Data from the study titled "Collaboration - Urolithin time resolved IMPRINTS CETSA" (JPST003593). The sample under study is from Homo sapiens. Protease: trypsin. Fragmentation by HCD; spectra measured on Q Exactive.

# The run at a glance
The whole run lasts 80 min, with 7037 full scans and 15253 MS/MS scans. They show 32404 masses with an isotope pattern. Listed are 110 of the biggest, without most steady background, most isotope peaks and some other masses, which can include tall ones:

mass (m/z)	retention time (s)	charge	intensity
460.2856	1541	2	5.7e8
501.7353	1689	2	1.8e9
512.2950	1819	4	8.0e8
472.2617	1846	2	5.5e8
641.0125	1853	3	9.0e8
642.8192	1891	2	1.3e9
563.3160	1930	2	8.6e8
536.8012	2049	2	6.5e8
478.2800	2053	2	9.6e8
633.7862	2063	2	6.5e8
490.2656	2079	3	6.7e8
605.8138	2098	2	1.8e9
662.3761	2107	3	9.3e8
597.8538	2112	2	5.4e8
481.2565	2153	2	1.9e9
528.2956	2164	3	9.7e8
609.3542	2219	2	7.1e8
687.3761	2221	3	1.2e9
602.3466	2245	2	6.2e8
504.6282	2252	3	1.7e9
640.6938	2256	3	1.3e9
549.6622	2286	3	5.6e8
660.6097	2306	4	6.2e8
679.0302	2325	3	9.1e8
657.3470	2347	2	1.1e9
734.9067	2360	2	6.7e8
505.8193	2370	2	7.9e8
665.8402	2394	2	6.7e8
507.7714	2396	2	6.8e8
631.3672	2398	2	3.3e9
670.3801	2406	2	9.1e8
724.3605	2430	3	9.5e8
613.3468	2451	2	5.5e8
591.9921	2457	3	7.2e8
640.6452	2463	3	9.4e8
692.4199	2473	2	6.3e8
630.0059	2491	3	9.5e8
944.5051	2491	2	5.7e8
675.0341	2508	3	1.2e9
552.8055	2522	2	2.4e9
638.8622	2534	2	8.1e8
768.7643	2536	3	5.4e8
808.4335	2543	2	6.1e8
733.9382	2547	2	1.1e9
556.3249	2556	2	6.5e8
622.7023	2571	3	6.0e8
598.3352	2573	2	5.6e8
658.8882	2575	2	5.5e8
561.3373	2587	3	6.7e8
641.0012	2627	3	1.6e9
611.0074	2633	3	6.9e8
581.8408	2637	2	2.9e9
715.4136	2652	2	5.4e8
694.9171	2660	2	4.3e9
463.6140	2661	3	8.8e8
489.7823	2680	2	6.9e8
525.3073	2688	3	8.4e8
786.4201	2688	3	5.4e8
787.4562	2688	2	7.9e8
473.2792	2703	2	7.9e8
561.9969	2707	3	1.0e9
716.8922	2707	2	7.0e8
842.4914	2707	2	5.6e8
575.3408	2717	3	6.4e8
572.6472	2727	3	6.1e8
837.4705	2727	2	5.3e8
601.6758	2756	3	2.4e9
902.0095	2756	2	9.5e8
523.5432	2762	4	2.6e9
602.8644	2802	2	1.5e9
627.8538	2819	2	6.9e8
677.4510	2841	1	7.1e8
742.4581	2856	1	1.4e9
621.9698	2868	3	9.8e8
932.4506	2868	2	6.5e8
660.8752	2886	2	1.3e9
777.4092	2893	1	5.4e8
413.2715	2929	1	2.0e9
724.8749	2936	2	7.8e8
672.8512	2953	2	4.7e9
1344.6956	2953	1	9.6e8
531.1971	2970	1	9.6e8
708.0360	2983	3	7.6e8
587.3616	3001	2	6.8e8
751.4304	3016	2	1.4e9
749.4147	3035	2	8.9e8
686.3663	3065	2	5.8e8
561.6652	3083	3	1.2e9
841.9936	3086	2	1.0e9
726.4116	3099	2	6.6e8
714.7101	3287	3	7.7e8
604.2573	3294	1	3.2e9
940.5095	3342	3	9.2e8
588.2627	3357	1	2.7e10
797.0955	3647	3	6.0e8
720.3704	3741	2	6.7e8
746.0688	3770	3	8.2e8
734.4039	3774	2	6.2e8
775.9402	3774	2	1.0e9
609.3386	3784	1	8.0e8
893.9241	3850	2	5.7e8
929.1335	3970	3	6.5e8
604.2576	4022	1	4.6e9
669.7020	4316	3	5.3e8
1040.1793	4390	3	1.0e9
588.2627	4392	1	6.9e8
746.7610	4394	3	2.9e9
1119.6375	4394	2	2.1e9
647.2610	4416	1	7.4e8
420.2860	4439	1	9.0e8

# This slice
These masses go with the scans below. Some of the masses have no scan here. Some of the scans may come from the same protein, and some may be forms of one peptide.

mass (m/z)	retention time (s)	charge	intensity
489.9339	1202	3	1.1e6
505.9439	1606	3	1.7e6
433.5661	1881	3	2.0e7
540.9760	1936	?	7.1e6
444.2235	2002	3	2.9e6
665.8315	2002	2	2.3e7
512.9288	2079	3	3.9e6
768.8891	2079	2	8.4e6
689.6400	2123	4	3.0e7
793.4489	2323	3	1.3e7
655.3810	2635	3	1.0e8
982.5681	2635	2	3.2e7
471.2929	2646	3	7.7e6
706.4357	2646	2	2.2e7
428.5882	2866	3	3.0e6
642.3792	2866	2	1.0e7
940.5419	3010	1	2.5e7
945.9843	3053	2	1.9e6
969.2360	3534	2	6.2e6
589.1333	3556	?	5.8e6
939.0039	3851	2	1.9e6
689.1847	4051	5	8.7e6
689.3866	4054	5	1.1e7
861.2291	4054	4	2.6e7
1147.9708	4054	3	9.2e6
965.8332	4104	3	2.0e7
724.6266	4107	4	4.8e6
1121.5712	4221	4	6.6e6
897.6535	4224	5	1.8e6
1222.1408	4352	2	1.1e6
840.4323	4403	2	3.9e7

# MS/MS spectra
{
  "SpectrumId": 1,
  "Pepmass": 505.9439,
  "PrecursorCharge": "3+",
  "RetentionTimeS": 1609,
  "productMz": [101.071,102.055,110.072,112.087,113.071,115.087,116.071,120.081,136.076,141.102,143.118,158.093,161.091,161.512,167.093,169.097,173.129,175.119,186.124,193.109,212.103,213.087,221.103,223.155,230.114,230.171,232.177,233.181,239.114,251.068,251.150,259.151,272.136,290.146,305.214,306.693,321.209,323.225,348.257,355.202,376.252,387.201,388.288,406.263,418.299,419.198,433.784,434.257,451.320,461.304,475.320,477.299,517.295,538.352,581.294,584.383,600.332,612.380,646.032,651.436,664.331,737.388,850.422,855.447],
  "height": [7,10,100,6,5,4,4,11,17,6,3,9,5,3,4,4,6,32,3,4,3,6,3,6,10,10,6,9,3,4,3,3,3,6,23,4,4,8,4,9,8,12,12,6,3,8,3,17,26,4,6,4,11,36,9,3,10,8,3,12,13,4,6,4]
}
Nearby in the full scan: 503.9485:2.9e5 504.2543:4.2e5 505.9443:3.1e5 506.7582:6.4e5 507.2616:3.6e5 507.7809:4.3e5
Ions assigned: {"102.055": "imm E", "110.072": "imm H", "305.214": "tag ion", "406.263": "a1", "434.257": "b1", "451.320": "y1", "517.295": "b2-64", "538.352": "y2", "581.294": "b2", "651.436": "y3", "664.331": "b3-64"}
Rank 1: [+304.2071]-EM[+15.9949]M[+15.9949]HISK[+304.2071] (prob. 98%)

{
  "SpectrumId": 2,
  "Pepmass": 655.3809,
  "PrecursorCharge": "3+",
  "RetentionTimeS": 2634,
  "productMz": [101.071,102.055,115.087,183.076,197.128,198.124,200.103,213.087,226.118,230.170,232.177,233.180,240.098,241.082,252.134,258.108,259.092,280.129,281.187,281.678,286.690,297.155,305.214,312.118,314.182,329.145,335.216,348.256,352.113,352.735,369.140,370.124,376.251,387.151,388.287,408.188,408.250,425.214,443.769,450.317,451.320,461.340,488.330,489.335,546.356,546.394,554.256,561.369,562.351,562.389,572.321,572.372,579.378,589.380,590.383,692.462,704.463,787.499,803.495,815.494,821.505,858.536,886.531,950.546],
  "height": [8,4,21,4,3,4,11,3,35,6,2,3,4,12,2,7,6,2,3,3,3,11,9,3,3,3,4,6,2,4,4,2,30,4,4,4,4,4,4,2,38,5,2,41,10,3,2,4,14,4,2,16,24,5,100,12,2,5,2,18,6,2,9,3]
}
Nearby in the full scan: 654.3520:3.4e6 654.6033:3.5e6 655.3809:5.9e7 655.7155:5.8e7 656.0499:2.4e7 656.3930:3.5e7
Ions assigned: {"101.071": "imm Q", "102.055": "imm E", "198.124": "int. PQ-28", "200.103": "int. QA", "226.118": "int. PQ", "240.098": "int. QE-18", "241.082": "int. EE-18", "258.108": "int. QE", "259.092": "int. EE", "281.678": "y2-17(2+)", "297.155": "int. PQA", "305.214": "tag ion", "329.145": "int. AQE", "348.256": "a1", "369.140": "int. QEE-18", "376.251": "b1", "387.151": "int. QEE", "425.214": "int. PQAQ", "451.320": "y1", "461.340": "a2", "489.335": "b2", "554.256": "int. PQAQE", "561.369": "y2-18", "562.351": "y2-17", "562.389": "a3", "572.372": "b3-18", "579.378": "y2", "590.383": "b3", "692.462": "y3", "787.499": "a5", "803.495": "y4-18", "815.494": "b5", "821.505": "y4", "858.536": "a6", "886.531": "b6", "950.546": "y5"}
Rank 1: [+304.2071]-AITPQAQEELQK[+304.2071] (prob. 99%)

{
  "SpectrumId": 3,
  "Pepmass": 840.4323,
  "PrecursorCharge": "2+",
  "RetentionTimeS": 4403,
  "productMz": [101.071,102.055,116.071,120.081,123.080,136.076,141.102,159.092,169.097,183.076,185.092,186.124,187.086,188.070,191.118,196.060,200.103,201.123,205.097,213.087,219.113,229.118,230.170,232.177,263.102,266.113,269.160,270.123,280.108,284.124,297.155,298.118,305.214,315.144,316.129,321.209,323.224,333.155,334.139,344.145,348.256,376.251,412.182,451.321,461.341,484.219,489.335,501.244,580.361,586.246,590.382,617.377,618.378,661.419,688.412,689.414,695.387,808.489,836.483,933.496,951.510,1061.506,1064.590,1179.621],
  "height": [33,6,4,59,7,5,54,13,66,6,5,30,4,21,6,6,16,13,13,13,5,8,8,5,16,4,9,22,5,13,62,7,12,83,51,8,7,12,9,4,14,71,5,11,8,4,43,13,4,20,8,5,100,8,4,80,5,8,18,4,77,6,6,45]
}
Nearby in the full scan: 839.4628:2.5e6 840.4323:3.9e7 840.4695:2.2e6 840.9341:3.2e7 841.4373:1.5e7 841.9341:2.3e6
Ions assigned: {"101.071": "imm Q", "102.055": "imm E", "120.081": "imm F", "141.102": "int. PA-28", "159.092": "imm W", "169.097": "int. PA", "185.092": "int. DP-28", "187.086": "y1-18", "191.118": "int. AF-28", "200.103": "int. AQ", "201.123": "int. DL-28", "205.097": "y1", "213.087": "int. DP", "219.113": "int. AF", "229.118": "int. DL", "263.102": "int. FD", "284.124": "int. DPA", "297.155": "int. PAQ", "305.214": "tag ion", "315.144": "y2-18", "316.129": "y2-17", "333.155": "y2", "334.139": "int. AFD", "344.145": "int. DLD", "348.256": "a1", "376.251": "b1", "412.182": "int. DPAQ", "461.341": "a2", "484.219": "y4-17", "489.335": "b2", "501.244": "y4", "590.382": "a3", "618.378": "b3", "661.419": "a4", "689.414": "b4", "808.489": "a5", "836.483": "b5", "933.496": "b6-18", "951.510": "b6", "1064.590": "b7", "1179.621": "b8"}
Rank 1: [+304.2071]-ALEAFDLDPAQW (prob. 99%)

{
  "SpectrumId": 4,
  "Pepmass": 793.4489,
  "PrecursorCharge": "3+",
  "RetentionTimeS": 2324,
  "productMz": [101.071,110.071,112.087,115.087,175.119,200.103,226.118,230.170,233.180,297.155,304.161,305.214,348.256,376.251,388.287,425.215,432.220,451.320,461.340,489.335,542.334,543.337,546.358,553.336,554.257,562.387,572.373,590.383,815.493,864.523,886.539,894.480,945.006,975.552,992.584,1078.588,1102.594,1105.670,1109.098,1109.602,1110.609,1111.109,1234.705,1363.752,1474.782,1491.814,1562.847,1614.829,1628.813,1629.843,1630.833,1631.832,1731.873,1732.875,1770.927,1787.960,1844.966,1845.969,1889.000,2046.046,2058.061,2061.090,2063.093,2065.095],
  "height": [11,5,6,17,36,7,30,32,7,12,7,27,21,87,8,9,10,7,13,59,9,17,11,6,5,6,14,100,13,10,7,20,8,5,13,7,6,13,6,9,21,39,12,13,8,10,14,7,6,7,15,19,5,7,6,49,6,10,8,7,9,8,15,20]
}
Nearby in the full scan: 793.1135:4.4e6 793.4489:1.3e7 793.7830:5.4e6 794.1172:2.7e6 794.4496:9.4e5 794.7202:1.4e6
Ions assigned: {"101.071": "imm Q", "112.087": "imm R-17", "175.119": "y1", "200.103": "int. QA", "226.118": "int. PQ", "297.155": "int. PQA", "304.161": "y2", "305.214": "tag ion", "348.256": "a1", "376.251": "b1", "425.215": "int. PQAQ", "432.220": "y3", "461.340": "a2", "489.335": "b2", "553.336": "y6(2+)", "554.257": "int. PQAQE", "562.387": "a3", "572.373": "b3-18", "590.383": "b3", "815.493": "b5", "864.523": "y4", "886.539": "b6", "894.480": "y12(2+)", "945.006": "y13(2+)", "975.552": "y5-17", "992.584": "y5", "1105.670": "y6", "1234.705": "y7", "1363.752": "y8", "1474.782": "y9-17", "1491.814": "y9", "1562.847": "y10", "1770.927": "y12-17", "1787.960": "y12", "1889.000": "y13"}
Rank 1: [+304.2071]-AITPQAQEELQK[+304.2071]QER with an M+1 precursor (prob. 99%)

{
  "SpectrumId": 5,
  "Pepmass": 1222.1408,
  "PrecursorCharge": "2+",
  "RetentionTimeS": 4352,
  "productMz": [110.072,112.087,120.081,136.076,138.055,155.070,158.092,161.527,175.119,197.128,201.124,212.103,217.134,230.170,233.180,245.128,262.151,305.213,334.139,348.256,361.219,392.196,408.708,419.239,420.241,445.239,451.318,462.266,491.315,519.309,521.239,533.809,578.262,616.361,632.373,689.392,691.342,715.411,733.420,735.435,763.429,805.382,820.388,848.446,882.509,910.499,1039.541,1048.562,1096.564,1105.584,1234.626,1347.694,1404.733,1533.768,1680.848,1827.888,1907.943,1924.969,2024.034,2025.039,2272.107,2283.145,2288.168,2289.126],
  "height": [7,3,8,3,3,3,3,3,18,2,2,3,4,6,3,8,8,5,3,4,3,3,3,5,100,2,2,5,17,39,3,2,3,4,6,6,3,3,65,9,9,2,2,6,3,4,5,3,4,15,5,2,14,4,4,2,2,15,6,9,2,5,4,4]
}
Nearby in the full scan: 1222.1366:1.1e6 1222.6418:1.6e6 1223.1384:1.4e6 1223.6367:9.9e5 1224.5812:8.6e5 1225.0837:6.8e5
Ions assigned: {"112.087": "imm R-17", "120.081": "imm F", "158.092": "y1-17", "175.119": "y1", "197.128": "int. VP", "201.124": "int. SI", "217.134": "int. PF-28", "245.128": "int. PF", "262.151": "y2", "305.213": "tag ion", "334.139": "int. FEG", "361.219": "y3", "392.196": "int. PFF", "420.241": "b1", "445.239": "y4-17", "462.266": "y4", "491.315": "a2", "519.309": "b2", "521.239": "int. PFFE", "578.262": "int. PFFEG", "616.361": "b3", "632.373": "y6", "691.342": "int. PFFEGL", "715.411": "y7-18", "733.420": "y7", "735.435": "a4", "763.429": "b4", "848.446": "y8", "882.509": "a5", "910.499": "b5", "1039.541": "b6", "1048.562": "y10", "1096.564": "b7", "1105.584": "y11", "1234.626": "y12", "1404.733": "y14", "1533.768": "y15", "1680.848": "y16", "1907.943": "y18-17", "1924.969": "y18", "2024.034": "y19", "2025.039": "y19 iso1"}
Rank 1: [+304.2071]-DVPFFEGLEGSIDTGITVSR (prob. 99%)

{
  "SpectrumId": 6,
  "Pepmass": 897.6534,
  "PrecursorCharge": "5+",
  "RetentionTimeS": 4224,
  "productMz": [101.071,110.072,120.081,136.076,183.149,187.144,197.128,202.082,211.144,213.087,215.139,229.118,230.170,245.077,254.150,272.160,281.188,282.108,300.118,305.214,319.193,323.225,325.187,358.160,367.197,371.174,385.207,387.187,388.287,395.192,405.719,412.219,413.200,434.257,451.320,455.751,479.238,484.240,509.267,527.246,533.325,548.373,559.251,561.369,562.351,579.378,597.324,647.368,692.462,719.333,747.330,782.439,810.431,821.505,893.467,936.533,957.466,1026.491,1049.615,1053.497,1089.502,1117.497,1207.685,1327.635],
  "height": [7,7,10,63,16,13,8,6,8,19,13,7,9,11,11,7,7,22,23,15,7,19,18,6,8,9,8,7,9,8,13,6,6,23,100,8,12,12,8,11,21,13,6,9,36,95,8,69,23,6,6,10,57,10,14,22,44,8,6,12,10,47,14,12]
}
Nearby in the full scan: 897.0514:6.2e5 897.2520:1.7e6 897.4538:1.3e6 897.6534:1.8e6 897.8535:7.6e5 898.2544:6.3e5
Ions assigned: {"101.071": "imm Q", "136.076": "imm Y", "183.149": "int. PL-28", "187.144": "int. TL-28", "197.128": "int. TL-18", "202.082": "int. NS", "211.144": "int. PL", "213.087": "int. PD", "215.139": "int. TL", "229.118": "int. ID", "245.077": "int. DE", "254.150": "int. SLA-18", "272.160": "int. SLA", "282.108": "int. PDS-18", "300.118": "int. PDS", "305.214": "tag ion", "325.187": "int. PLN", "358.160": "int. IDE", "371.174": "int. C[+57.0215]PL", "387.187": "int. DSLA", "412.219": "int. PLNS", "413.200": "int. PDSL", "434.257": "b1", "451.320": "y1", "484.240": "int. PDSLA", "527.246": "int. PLNSD", "533.325": "b2", "561.369": "y2-18", "562.351": "y2-17", "579.378": "y2", "597.324": "int. PDSLAL", "647.368": "b3", "692.462": "y3", "782.439": "a4", "810.431": "b4", "821.505": "y4", "893.467": "b5-64", "936.533": "y5", "957.466": "b5", "1049.615": "y6", "1053.497": "b6-64", "1089.502": "a6", "1117.497": "b6", "1207.685": "y8", "1327.635": "b8"}
Rank 1: [+304.2071]-EVNYM[+15.9949]C[+57.0215]PLNSDGYPDSLALANNSTLTIGTIDEIQK[+304.2071] with an M+3 precursor (prob. 85%)

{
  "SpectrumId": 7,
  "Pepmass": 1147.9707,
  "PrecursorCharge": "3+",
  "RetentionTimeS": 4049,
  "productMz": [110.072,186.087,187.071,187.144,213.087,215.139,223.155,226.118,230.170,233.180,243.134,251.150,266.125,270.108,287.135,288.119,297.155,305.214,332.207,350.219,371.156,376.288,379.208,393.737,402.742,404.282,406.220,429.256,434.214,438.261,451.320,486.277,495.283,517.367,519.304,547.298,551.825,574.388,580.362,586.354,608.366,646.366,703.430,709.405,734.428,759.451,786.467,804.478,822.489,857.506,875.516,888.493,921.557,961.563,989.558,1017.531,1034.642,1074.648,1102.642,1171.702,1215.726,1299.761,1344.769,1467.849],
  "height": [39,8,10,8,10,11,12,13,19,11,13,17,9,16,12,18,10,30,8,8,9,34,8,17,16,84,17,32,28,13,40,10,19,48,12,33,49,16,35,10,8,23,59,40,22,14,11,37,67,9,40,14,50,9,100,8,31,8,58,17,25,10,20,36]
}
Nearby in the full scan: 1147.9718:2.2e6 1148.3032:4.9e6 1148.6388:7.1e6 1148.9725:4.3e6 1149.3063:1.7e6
Ions assigned: {"110.072": "imm H", "186.087": "int. AN", "187.071": "int. GE", "187.144": "int. TL-28", "215.139": "int. TL", "223.155": "int. HL-28", "226.118": "int. PAG", "243.134": "int. LE", "251.150": "int. HL", "266.125": "int. GAH", "270.108": "int. GET-18", "287.135": "int. TAN", "288.119": "int. GET", "297.155": "int. PAGA", "305.214": "tag ion", "350.219": "int. HLV", "376.288": "a1", "379.208": "int. GAHL", "402.742": "y4-18(2+)", "404.282": "b1", "434.214": "int. PAGAH", "451.320": "y1", "517.367": "b2", "547.298": "int. PAGAHL", "574.388": "b3", "580.362": "y2", "586.354": "y7(2+)", "703.430": "b4", "709.405": "y3", "734.428": "y11(2+)", "786.467": "b5-18", "804.478": "b5", "822.489": "y4", "857.506": "b6-18", "875.516": "b6", "921.557": "y5", "961.563": "a7", "989.558": "b7", "1034.642": "y6", "1074.648": "a8", "1102.642": "b8", "1171.702": "y7", "1215.726": "b9", "1299.761": "y9", "1344.769": "b10", "1467.849": "y11"}
Rank 1: [+304.2071]-VLGETANILETGETLEPAGAHLVLEEK[+304.2071] (prob. 99%)

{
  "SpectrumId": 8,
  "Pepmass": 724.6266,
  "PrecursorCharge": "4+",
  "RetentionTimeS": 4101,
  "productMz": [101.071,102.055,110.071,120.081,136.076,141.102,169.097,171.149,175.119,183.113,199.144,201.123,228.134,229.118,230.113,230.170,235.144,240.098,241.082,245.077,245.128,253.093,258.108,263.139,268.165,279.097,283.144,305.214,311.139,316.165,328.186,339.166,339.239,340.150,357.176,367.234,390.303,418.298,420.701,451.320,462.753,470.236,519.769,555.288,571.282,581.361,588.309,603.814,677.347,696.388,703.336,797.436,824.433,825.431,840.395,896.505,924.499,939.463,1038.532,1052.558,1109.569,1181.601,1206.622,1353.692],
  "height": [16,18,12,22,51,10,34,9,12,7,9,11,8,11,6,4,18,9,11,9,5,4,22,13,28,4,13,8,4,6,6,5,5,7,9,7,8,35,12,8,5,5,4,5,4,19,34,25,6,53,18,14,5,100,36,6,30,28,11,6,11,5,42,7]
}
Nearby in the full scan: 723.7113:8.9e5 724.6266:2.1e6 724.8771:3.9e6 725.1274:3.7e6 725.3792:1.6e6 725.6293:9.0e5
Ions assigned: {"101.071": "imm Q", "102.055": "imm E", "110.071": "imm H", "120.081": "imm F", "136.076": "imm Y", "141.102": "int. PA-28", "169.097": "int. PA", "171.149": "int. VV-28", "175.119": "y1", "199.144": "int. VV", "201.123": "int. EV-28", "228.134": "int. VQ", "229.118": "int. EV", "230.113": "int. QE-28", "235.144": "int. VY-28", "240.098": "int. QE-18", "245.077": "int. DE", "245.128": "int. FP", "253.093": "int. HD", "258.108": "int. QE", "263.139": "int. VY", "268.165": "int. PAV", "279.097": "int. YD", "283.144": "int. YF-28", "305.214": "tag ion", "311.139": "int. YF", "316.165": "int. FPA", "328.186": "int. EVV", "339.166": "int. EVQ-18", "357.176": "int. EVQ", "367.234": "int. PAVV", "390.303": "a1", "418.298": "b1", "420.701": "y7(2+)", "470.236": "y8(2+)", "519.769": "y9(2+)", "555.288": "y10(2+)", "571.282": "y5-17", "581.361": "b2", "588.309": "y5", "603.814": "y11(2+)", "677.347": "y12(2+)", "696.388": "b3", "703.336": "y6", "797.436": "a4", "825.431": "b4", "840.395": "y7", "896.505": "a5", "924.499": "b5", "939.463": "y8", "1038.532": "y9", "1052.558": "b6", "1109.569": "y10", "1181.601": "b7", "1206.622": "y11", "1353.692": "y12"}
Rank 1: [+304.2071]-LYDEVQEVVYFPAVVHDNLGER (prob. 99%)

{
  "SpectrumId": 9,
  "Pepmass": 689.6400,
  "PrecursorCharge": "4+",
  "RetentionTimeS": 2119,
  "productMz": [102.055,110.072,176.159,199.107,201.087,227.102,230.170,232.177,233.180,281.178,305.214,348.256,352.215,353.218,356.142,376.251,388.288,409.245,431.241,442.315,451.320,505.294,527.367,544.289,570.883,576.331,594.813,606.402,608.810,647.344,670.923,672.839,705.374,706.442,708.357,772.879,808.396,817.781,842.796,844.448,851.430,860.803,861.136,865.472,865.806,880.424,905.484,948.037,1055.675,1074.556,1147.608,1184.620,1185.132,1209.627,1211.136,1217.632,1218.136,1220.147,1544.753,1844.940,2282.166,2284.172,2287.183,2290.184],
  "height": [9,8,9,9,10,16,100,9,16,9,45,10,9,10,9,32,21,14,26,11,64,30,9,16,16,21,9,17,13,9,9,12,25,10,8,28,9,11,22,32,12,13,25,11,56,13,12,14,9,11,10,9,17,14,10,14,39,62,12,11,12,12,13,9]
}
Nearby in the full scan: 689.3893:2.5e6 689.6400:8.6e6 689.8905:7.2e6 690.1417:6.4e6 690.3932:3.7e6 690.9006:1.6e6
Ions assigned: {"102.055": "imm E", "305.214": "tag ion", "348.256": "a1", "356.142": "int. PEE", "376.251": "b1", "431.241": "b5(2+)", "442.315": "y2(2+)", "451.320": "y1", "505.294": "b2", "527.367": "y4(2+)", "544.289": "b7(2+)", "570.883": "y5(2+)", "576.331": "b3", "606.402": "y6(2+)", "608.810": "b8(2+)", "670.923": "y7(2+)", "672.839": "b9(2+)", "705.374": "b4", "706.442": "y8(2+)", "708.357": "b10(2+)", "772.879": "b11(2+)", "808.396": "b12(2+)", "844.448": "b5-17", "880.424": "b14(2+)", "948.037": "y12(2+)", "1544.753": "b11"}
Rank 1: [+304.2071]-AEAERPEEQAEASGLK[+304.2071]K[+304.2071] (prob. 99%)

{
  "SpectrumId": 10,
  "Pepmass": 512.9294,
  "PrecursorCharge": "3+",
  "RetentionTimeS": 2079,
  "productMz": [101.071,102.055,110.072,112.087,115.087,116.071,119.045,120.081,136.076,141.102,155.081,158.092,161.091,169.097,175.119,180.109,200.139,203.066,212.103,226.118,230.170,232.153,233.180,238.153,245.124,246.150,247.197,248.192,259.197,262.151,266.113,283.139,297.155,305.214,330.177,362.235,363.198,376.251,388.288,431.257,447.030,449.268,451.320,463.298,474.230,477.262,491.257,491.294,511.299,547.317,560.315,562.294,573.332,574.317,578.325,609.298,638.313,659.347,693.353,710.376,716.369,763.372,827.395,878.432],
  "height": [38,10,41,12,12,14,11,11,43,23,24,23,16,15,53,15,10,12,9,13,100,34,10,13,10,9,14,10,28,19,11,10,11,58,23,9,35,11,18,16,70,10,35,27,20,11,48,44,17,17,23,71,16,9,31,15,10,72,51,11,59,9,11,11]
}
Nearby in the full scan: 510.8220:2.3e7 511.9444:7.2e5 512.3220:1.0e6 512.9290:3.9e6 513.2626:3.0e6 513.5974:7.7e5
Ions assigned: {"101.071": "imm Q", "112.087": "imm R-17", "141.102": "int. PA-28", "155.081": "int. GP", "158.092": "y1-17", "169.097": "int. PA", "175.119": "y1", "203.066": "int. SD", "226.118": "int. GPA", "245.124": "y2-17", "262.151": "y2", "283.139": "int. QGP", "297.155": "int. PAQ", "305.214": "tag ion", "330.177": "y6(2+)", "363.198": "y3", "463.298": "a1", "474.230": "y4-17", "491.257": "y4", "491.294": "b1", "560.315": "b2-18", "562.294": "y5", "578.325": "b2", "659.347": "y6", "693.353": "b3", "716.369": "y7", "827.395": "y8-17", "878.432": "b5"}
Rank 1: [+304.2071]-WSDQGPAQTSR (prob. 99%)

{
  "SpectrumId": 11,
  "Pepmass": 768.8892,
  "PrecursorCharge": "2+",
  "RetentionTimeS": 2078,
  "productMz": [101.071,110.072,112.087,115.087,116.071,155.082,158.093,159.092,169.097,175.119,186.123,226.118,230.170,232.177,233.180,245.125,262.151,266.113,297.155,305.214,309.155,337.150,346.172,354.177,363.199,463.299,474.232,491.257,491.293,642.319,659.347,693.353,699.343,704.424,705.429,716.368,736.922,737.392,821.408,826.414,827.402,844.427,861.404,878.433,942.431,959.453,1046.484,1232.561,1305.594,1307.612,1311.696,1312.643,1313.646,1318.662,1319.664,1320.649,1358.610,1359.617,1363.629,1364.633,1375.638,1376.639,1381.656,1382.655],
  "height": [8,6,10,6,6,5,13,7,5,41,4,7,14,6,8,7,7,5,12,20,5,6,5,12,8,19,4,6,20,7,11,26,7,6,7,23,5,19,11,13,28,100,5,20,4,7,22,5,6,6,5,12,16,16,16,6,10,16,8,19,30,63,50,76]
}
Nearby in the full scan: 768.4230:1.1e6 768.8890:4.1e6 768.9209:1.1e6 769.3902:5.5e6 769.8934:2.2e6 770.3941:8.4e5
The same neutral mass as scan 10, at another charge and at about the same time. Recurring here: scan 10's b3, b5, y1, y2, y3, y4, y6 and y7.
Ions assigned: {"101.071": "imm Q", "112.087": "imm R-17", "155.082": "int. GP", "158.093": "y1-17", "159.092": "imm W", "169.097": "int. PA", "175.119": "y1", "226.118": "int. GPA", "245.125": "y2-17", "262.151": "y2", "297.155": "int. PAQ", "305.214": "tag ion", "346.172": "y3-17", "354.177": "int. QGPA", "363.199": "y3", "463.299": "a1", "474.232": "y4-17", "491.257": "y4", "491.293": "b1", "642.319": "y6-17", "659.347": "y6", "693.353": "b3", "699.343": "y7-17", "716.368": "y7", "821.408": "b4", "826.414": "y8-18", "827.402": "y8-17", "844.427": "y8", "861.404": "b5-17", "878.433": "b5", "942.431": "y9-17", "959.453": "y9", "1046.484": "y10"}
Rank 1: [+304.2071]-WSDQGPAQTSR (prob. 99%)

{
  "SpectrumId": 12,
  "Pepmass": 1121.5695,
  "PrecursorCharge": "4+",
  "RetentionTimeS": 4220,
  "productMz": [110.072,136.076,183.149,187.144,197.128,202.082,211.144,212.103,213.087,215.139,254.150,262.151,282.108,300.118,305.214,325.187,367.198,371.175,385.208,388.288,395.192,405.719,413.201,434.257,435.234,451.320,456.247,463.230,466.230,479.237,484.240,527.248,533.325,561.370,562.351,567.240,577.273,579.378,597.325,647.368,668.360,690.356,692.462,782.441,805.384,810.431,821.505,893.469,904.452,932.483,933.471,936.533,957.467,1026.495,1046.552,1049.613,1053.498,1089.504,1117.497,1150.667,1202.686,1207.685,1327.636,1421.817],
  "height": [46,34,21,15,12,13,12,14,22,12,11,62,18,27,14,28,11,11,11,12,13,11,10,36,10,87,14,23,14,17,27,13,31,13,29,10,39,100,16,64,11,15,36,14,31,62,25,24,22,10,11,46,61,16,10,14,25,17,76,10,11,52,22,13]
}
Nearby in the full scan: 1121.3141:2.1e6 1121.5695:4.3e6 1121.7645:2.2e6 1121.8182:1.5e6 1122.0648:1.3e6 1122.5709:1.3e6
Ions assigned: {"136.076": "imm Y", "183.149": "int. PL-28", "187.144": "int. TL-28", "197.128": "int. TL-18", "202.082": "int. NS", "211.144": "int. PL", "213.087": "int. PD", "215.139": "int. TL", "282.108": "int. PDS-18", "300.118": "int. PDS", "305.214": "tag ion", "325.187": "int. PLN", "371.175": "int. C[+57.0215]PL", "413.201": "int. PDSL", "434.257": "b1", "451.320": "y1", "484.240": "int. PDSLA", "527.248": "int. PLNSD", "533.325": "b2", "561.370": "y2-18", "562.351": "y2-17", "579.378": "y2", "597.325": "int. PDSLAL", "647.368": "b3", "692.462": "y3", "782.441": "a4", "810.431": "b4", "821.505": "y4", "893.469": "b5-64", "936.533": "y5", "957.467": "b5", "1049.613": "y6", "1053.498": "b6-64", "1089.504": "a6", "1117.497": "b6", "1150.667": "y7", "1207.685": "y8", "1327.636": "b8", "1421.817": "y10"}
Rank 1: [+304.2071]-EVNYM[+15.9949]C[+57.0215]PLNSDGYPDSLALANNSTLTIGTIDEIQK[+304.2071] with an M+2 precursor (prob. 85%)

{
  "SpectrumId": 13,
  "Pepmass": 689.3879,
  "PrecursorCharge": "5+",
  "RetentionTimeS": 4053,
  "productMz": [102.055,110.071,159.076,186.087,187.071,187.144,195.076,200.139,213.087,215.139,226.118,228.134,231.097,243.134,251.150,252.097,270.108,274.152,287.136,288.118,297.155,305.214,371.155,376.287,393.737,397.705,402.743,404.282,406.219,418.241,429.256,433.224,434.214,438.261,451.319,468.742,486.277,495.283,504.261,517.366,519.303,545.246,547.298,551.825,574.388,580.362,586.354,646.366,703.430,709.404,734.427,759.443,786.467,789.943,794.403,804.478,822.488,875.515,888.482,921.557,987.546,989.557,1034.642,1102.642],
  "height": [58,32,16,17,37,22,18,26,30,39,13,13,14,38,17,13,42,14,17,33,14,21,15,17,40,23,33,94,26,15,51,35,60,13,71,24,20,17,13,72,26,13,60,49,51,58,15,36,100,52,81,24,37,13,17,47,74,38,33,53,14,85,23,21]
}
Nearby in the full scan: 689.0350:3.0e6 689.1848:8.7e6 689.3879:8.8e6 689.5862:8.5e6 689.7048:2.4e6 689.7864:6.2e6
Ions assigned: {"102.055": "imm E", "110.071": "imm H", "159.076": "int. TG", "186.087": "int. AN", "187.071": "int. GE", "187.144": "int. TL-28", "200.139": "int. NI-28", "213.087": "int. ET-18", "215.139": "int. TL", "226.118": "int. PAG", "228.134": "int. NI", "231.097": "int. ET", "243.134": "int. LE", "251.150": "int. HL", "270.108": "int. GET-18", "287.136": "int. TAN", "288.118": "int. GET", "297.155": "int. PAGA", "305.214": "tag ion", "376.287": "a1", "402.743": "y4-18(2+)", "404.282": "b1", "434.214": "int. PAGAH", "451.319": "y1", "517.366": "b2", "547.298": "int. PAGAHL", "574.388": "b3", "580.362": "y2", "586.354": "y7(2+)", "703.430": "b4", "709.404": "y3", "734.427": "y11(2+)", "786.467": "b5-18", "789.943": "y12-18(2+)", "804.478": "b5", "822.488": "y4", "875.515": "b6", "921.557": "y5", "989.557": "b7", "1034.642": "y6", "1102.642": "b8"}
Rank 1: [+304.2071]-VLGETANILETGETLEPAGAHLVLEEK[+304.2071] with an M+1 precursor (prob. 99%)

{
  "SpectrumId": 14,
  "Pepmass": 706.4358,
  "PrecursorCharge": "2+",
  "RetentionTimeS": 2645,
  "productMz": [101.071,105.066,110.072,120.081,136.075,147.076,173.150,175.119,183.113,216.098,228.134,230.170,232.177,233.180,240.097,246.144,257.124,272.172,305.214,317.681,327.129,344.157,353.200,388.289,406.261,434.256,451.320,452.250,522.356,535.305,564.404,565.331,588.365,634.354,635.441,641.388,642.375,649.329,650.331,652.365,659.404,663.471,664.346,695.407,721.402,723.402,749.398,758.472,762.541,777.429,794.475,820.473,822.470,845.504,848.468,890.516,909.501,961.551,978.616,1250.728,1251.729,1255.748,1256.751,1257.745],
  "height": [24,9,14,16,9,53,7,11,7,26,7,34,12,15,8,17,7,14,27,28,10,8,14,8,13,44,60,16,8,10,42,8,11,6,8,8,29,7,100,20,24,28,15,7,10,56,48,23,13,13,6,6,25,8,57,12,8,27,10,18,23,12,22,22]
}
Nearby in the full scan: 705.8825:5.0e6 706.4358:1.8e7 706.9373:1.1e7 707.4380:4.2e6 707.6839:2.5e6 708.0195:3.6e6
Ions assigned: {"305.214": "tag ion", "406.261": "a1", "434.256": "b1", "451.320": "y1", "535.305": "b2", "564.404": "y2", "650.331": "b3", "663.471": "y3", "721.402": "a4", "749.398": "b4", "762.541": "y4", "820.473": "a5", "848.468": "b5", "961.551": "b6", "978.616": "y6"}
Rank 1: [+304.2071]-ETDVVLK[+304.2071] (prob. 99%)

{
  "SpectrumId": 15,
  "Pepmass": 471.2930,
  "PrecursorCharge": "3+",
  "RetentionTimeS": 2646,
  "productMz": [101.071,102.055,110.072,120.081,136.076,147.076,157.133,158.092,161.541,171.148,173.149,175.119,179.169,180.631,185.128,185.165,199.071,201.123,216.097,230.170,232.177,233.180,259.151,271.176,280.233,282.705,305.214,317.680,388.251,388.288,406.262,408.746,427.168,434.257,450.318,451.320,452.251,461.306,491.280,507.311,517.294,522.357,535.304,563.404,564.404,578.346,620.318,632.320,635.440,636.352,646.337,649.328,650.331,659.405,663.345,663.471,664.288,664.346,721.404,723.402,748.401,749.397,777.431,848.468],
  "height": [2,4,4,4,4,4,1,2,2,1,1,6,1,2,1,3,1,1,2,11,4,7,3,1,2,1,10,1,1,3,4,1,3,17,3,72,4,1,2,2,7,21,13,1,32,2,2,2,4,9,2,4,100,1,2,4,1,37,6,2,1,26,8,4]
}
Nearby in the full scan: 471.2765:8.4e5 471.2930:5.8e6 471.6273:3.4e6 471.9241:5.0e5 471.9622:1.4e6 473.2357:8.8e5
The same neutral mass as scan 14, in a different charge state and at about the same time. The peaks in common include that scan's b1, b2, b3, b4, b5, y1, y2 and y3.
Ions assigned: {"102.055": "imm E", "282.705": "y2(2+)", "305.214": "tag ion", "406.262": "a1", "434.257": "b1", "451.320": "y1", "507.311": "a2", "517.294": "b2-18", "535.304": "b2", "564.404": "y2", "632.320": "b3-18", "650.331": "b3", "663.471": "y3", "721.404": "a4", "749.397": "b4", "848.468": "b5"}
Rank 1: [+304.2071]-ETDVVLK[+304.2071] (prob. 95%)

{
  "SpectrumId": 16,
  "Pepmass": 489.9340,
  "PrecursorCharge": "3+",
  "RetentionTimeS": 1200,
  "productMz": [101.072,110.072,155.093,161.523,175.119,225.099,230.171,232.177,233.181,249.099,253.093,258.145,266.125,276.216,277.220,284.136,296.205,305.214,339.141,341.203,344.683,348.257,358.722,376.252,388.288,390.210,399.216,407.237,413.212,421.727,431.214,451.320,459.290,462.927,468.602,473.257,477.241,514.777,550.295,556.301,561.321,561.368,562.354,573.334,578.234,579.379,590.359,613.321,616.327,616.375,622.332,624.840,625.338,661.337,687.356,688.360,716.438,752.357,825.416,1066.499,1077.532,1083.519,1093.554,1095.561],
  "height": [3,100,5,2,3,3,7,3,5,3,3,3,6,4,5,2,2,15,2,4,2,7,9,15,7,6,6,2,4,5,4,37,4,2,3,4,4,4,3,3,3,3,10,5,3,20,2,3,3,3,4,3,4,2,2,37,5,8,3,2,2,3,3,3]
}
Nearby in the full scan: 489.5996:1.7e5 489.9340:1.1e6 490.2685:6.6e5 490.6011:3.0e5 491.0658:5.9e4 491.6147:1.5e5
Ions assigned: {"101.072": "imm Q", "110.072": "imm H", "225.099": "int. DH-28", "253.093": "int. DH", "266.125": "int. HQ", "305.214": "tag ion", "348.257": "a1", "358.722": "y3(2+)", "376.252": "b1", "451.320": "y1", "459.290": "b2-64", "468.602": "prec-64(3+)", "473.257": "y6(2+)", "561.368": "y2-18", "562.354": "y2-17", "573.334": "b4-64", "579.379": "y2", "688.360": "b5-64", "716.438": "y3", "752.357": "b5", "825.416": "b6-64"}
Rank 1: [+304.2071]-AM[+15.9949]GGDHQK[+304.2071] (prob. 99%)

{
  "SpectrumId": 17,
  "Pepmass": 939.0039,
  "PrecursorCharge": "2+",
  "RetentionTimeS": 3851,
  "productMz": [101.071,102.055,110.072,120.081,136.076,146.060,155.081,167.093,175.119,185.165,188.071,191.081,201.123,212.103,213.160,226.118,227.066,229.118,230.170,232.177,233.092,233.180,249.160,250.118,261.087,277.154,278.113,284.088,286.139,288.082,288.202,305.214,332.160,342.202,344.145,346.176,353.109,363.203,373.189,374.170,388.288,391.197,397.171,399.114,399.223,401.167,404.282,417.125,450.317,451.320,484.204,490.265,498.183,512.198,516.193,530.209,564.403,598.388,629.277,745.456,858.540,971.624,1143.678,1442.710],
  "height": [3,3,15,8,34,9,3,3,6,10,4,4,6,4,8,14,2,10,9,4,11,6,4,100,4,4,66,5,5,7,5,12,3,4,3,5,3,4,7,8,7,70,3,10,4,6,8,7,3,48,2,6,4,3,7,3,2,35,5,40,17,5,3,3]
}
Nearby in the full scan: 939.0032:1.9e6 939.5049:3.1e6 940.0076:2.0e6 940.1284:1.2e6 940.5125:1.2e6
Ions assigned: {"102.055": "imm E", "120.081": "imm F", "136.076": "imm Y", "185.165": "int. IV-28", "201.123": "int. VE-28", "213.160": "int. IV", "229.118": "int. VE", "249.160": "int. YI-28", "250.118": "a2", "261.087": "b2-17", "277.154": "int. YI", "278.113": "b2", "286.139": "int. GDI", "288.082": "int. DGD", "305.214": "tag ion", "342.202": "int. IVE", "344.145": "int. VED", "363.203": "a3", "373.189": "b3-18", "374.170": "b3-17", "391.197": "b3", "399.223": "int. GDII", "401.167": "int. VEDG", "417.125": "int. EDGD", "451.320": "y1", "490.265": "b4", "598.388": "y2", "745.456": "y3", "858.540": "y4", "971.624": "y5", "1143.678": "y7"}
Rank 1: NYIVEDGDIIFFK[+304.2071] (prob. 99%)

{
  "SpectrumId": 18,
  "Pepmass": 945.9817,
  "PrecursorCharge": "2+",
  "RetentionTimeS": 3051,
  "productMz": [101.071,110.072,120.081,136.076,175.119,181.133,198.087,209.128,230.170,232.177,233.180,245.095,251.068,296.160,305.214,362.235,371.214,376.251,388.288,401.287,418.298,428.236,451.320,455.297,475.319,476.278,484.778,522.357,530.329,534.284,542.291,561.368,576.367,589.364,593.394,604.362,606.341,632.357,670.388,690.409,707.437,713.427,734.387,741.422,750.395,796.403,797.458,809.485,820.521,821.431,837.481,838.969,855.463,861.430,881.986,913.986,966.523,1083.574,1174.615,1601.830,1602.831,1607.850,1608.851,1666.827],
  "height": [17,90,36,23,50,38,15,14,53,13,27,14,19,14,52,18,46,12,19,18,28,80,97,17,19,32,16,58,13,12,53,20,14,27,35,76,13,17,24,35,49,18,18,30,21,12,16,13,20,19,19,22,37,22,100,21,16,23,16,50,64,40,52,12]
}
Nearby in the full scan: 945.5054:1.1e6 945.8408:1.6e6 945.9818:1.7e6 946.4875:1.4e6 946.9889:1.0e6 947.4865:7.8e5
Ions assigned: {"120.081": "imm F", "175.119": "y1", "305.214": "tag ion", "362.235": "b1", "401.287": "y3", "476.278": "b2", "530.329": "y4", "561.368": "a3", "589.364": "b3", "690.409": "b4", "809.485": "a5", "837.481": "b5", "913.986": "prec-64(2+)", "966.523": "b6"}
Rank 1: [+304.2071]-GNITFETM[+15.9949]M[+15.9949]EILR (prob. 90%)

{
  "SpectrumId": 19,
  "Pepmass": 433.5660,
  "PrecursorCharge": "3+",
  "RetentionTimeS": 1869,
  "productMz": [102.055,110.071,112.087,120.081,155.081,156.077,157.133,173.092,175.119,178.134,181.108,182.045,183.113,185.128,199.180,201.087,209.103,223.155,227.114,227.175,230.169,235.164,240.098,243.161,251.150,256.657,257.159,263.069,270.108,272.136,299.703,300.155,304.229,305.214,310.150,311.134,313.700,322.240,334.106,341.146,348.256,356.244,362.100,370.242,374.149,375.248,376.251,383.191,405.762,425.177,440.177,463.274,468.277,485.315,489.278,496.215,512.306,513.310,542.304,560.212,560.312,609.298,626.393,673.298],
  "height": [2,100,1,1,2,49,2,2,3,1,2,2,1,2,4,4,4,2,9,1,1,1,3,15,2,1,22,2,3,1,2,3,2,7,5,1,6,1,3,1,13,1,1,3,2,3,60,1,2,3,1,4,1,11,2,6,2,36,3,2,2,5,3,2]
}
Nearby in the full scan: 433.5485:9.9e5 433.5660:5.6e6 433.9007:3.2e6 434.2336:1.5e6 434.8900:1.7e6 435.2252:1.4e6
Ions assigned: {"110.071": "imm H", "156.077": "y1", "157.133": "int. LA-28", "185.128": "int. LA", "199.180": "int. LL-28", "209.103": "y2-18", "223.155": "int. HL-28", "227.114": "y2", "227.175": "int. LL", "251.150": "int. HL", "257.159": "b2(2+)", "263.069": "int. DM[+15.9949]", "300.155": "int. LAD", "305.214": "tag ion", "310.150": "y3-64", "313.700": "b3(2+)", "334.106": "int. ADM[+15.9949]", "348.256": "a1", "370.242": "b4(2+)", "374.149": "y3", "376.251": "b1", "405.762": "b5(2+)", "425.177": "y4-64", "463.274": "b6(2+)", "485.315": "a2", "496.215": "y5-64", "513.310": "b2", "560.212": "y5", "609.298": "y6-64", "626.393": "b3", "673.298": "y6"}
Rank 1: [+304.2071]-AHLLADM[+15.9949]AH (prob. 99%)

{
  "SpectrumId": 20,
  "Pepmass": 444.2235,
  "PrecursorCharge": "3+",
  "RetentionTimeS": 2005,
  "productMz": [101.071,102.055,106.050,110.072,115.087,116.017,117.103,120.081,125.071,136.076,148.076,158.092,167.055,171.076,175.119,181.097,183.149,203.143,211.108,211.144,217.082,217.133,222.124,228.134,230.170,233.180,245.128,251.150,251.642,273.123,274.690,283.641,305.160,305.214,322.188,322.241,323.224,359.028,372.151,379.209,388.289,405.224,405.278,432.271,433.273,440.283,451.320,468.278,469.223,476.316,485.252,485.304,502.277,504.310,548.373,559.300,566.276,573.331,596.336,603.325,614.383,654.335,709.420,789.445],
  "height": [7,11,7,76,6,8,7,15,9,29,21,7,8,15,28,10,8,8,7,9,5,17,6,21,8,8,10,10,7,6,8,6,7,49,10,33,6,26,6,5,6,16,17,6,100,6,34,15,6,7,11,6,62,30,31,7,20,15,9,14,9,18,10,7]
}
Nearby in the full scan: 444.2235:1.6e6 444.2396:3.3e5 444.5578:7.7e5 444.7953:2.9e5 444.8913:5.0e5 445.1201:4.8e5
Ions assigned: {"101.071": "imm Q", "120.081": "imm F", "158.092": "y1-17", "175.119": "y1", "251.642": "y4-64(2+)", "283.641": "y4(2+)", "305.160": "y2-17", "305.214": "tag ion", "322.188": "y2", "405.224": "y3-64", "405.278": "a1", "433.273": "b1", "469.223": "y3", "476.316": "a2", "502.277": "y4-64", "504.310": "b2", "566.276": "y4", "603.325": "y5-64"}
Rank 1: [+304.2071]-QAC[+57.0215]TPM[+15.9949]FR (prob. 99%)

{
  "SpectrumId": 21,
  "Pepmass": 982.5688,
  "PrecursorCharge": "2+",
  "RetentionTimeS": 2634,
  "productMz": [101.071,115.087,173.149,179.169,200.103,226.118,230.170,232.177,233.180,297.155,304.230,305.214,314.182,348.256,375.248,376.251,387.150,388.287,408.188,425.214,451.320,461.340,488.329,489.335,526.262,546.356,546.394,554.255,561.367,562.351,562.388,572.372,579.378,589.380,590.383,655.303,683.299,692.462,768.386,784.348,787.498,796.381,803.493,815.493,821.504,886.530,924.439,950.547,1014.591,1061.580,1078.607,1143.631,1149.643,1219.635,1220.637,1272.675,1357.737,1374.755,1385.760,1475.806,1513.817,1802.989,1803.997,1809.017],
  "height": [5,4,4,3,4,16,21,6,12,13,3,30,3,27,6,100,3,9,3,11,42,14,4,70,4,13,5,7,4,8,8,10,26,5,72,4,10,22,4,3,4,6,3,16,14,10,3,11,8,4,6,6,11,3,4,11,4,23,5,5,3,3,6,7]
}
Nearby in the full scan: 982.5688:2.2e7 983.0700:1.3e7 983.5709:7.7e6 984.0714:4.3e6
The same neutral mass as scan 2, at another charge and at about the same time. The peaks in common include that scan's b3, b5, b6, y1, y2, y3, y4 and y5.
Ions assigned: {"101.071": "imm Q", "200.103": "int. QA", "226.118": "int. PQ", "297.155": "int. PQA", "305.214": "tag ion", "348.256": "a1", "376.251": "b1", "387.150": "int. QEE", "425.214": "int. PQAQ", "451.320": "y1", "461.340": "a2", "489.335": "b2", "554.255": "int. PQAQE", "561.367": "y2-18", "562.351": "y2-17", "562.388": "a3", "572.372": "b3-18", "579.378": "y2", "590.383": "b3", "683.299": "int. PQAQEE", "692.462": "y3", "787.498": "a5", "803.493": "y4-18", "815.493": "b5", "821.504": "y4", "886.530": "b6", "950.547": "y5", "1014.591": "b7", "1061.580": "y6-17", "1078.607": "y6", "1143.631": "b8", "1149.643": "y7", "1272.675": "b9", "1357.737": "y9-17", "1374.755": "y9", "1385.760": "b10", "1475.806": "y10", "1513.817": "b11"}
Rank 1: [+304.2071]-AITPQAQEELQK[+304.2071] (prob. 99%)

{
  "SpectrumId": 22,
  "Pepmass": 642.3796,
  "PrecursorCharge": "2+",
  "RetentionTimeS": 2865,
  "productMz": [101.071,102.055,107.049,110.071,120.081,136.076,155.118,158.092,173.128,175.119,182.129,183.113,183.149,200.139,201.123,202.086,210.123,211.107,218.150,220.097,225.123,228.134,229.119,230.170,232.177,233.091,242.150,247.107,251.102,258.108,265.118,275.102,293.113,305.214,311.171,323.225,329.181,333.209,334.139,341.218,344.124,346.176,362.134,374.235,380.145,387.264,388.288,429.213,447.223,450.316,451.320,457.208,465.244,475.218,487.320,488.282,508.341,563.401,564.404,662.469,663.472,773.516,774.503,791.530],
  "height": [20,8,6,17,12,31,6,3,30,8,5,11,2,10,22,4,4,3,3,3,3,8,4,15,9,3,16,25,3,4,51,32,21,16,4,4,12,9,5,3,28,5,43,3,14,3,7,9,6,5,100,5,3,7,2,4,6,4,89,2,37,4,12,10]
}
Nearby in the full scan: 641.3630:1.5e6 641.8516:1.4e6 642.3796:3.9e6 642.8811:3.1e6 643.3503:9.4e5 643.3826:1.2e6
Ions assigned: {"101.071": "imm Q", "102.055": "a1", "136.076": "imm Y", "173.128": "int. SL-28", "183.113": "int. SL-18", "200.139": "int. QV-28", "201.123": "int. SL", "228.134": "int. QV", "233.091": "int. YS-18", "242.150": "int. LQ", "251.102": "int. YS", "265.118": "a2", "275.102": "b2-18", "293.113": "b2", "305.214": "tag ion", "311.171": "int. SLQ-18", "329.181": "int. SLQ", "341.218": "int. LQV", "362.134": "b3-18", "380.145": "b3", "451.320": "y1", "475.218": "b4-18", "487.320": "y6-18(2+)", "564.404": "y2", "663.472": "y3", "773.516": "y4-18", "774.503": "y4-17", "791.530": "y4"}
Rank 1: EYSLQVLK[+304.2071] (prob. 99%)

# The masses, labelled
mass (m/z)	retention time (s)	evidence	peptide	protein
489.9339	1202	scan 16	[+304.2071]-AM[+15.9949]GGDHQK[+304.2071]	AKAP12
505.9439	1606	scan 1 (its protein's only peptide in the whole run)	[+304.2071]-EM[+15.9949]M[+15.9949]HISK[+304.2071]	POLG2 (rests on one peptide)
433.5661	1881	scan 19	[+304.2071]-AHLLADM[+15.9949]AH	SHMT2
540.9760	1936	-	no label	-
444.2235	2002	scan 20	[+304.2071]-QAC[+57.0215]TPM[+15.9949]FR	SHMT2
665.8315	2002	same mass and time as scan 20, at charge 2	[+304.2071]-QAC[+57.0215]TPM[+15.9949]FR	SHMT2
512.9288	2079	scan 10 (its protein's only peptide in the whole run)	[+304.2071]-WSDQGPAQTSR	TNKS1BP1 (rests on one peptide)
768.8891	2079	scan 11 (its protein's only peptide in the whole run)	[+304.2071]-WSDQGPAQTSR	TNKS1BP1 (rests on one peptide)
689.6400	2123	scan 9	[+304.2071]-AEAERPEEQAEASGLK[+304.2071]K[+304.2071]	AKAP12
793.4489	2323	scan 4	[+304.2071]-AITPQAQEELQK[+304.2071]QER with an M+1 precursor	AKAP12
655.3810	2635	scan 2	[+304.2071]-AITPQAQEELQK[+304.2071]	AKAP12
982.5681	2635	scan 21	[+304.2071]-AITPQAQEELQK[+304.2071]	AKAP12
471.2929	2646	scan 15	[+304.2071]-ETDVVLK[+304.2071]	AKAP12
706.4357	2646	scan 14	[+304.2071]-ETDVVLK[+304.2071]	AKAP12
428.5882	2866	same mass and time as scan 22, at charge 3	EYSLQVLK[+304.2071]	SHMT2
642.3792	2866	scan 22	EYSLQVLK[+304.2071]	SHMT2
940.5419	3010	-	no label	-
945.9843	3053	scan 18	[+304.2071]-GNITFETM[+15.9949]M[+15.9949]EILR	SCRN3
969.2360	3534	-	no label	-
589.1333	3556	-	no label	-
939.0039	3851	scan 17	NYIVEDGDIIFFK[+304.2071]	OLA1
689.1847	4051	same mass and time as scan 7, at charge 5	[+304.2071]-VLGETANILETGETLEPAGAHLVLEEK[+304.2071]	AKAP12
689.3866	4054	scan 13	[+304.2071]-VLGETANILETGETLEPAGAHLVLEEK[+304.2071] with an M+1 precursor	AKAP12
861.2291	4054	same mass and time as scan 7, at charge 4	[+304.2071]-VLGETANILETGETLEPAGAHLVLEEK[+304.2071]	AKAP12
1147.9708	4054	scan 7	[+304.2071]-VLGETANILETGETLEPAGAHLVLEEK[+304.2071]	AKAP12
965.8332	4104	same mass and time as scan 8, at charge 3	[+304.2071]-LYDEVQEVVYFPAVVHDNLGER	SCRN3
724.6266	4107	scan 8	[+304.2071]-LYDEVQEVVYFPAVVHDNLGER	SCRN3
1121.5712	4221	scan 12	[+304.2071]-EVNYM[+15.9949]C[+57.0215]PLNSDGYPDSLALANNSTLTIGTIDEIQK[+304.2071] with an M+2 precursor	DDB1
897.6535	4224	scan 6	[+304.2071]-EVNYM[+15.9949]C[+57.0215]PLNSDGYPDSLALANNSTLTIGTIDEIQK[+304.2071] with an M+3 precursor	DDB1
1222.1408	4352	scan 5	[+304.2071]-DVPFFEGLEGSIDTGITVSR	AKAP12
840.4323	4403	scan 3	[+304.2071]-ALEAFDLDPAQW	SHMT2

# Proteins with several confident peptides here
- Scans 2, 4, 5, 7, 9, 13, 14, 15, 16 and 21: 7 peptides of A-kinase anchor protein 12 (AKAP12, Q02952). These scans cover residues 706-713, 1072-1095, 1277-1296, 1430-1456 and 1758-1772 of its 1782 residues.
- Scans 3, 19, 20 and 22: 4 peptides of Serine hydroxymethyltransferase, mitochondrial (SHMT2, P34897). These scans cover residues 123-134, 246-254 and 341-356 of its 504 residues.
- Scans 8 and 18: 2 peptides of Secernin-3 (SCRN3, Q0VDG4). These scans cover residues 30-51 and 252-264 of its 424 residues.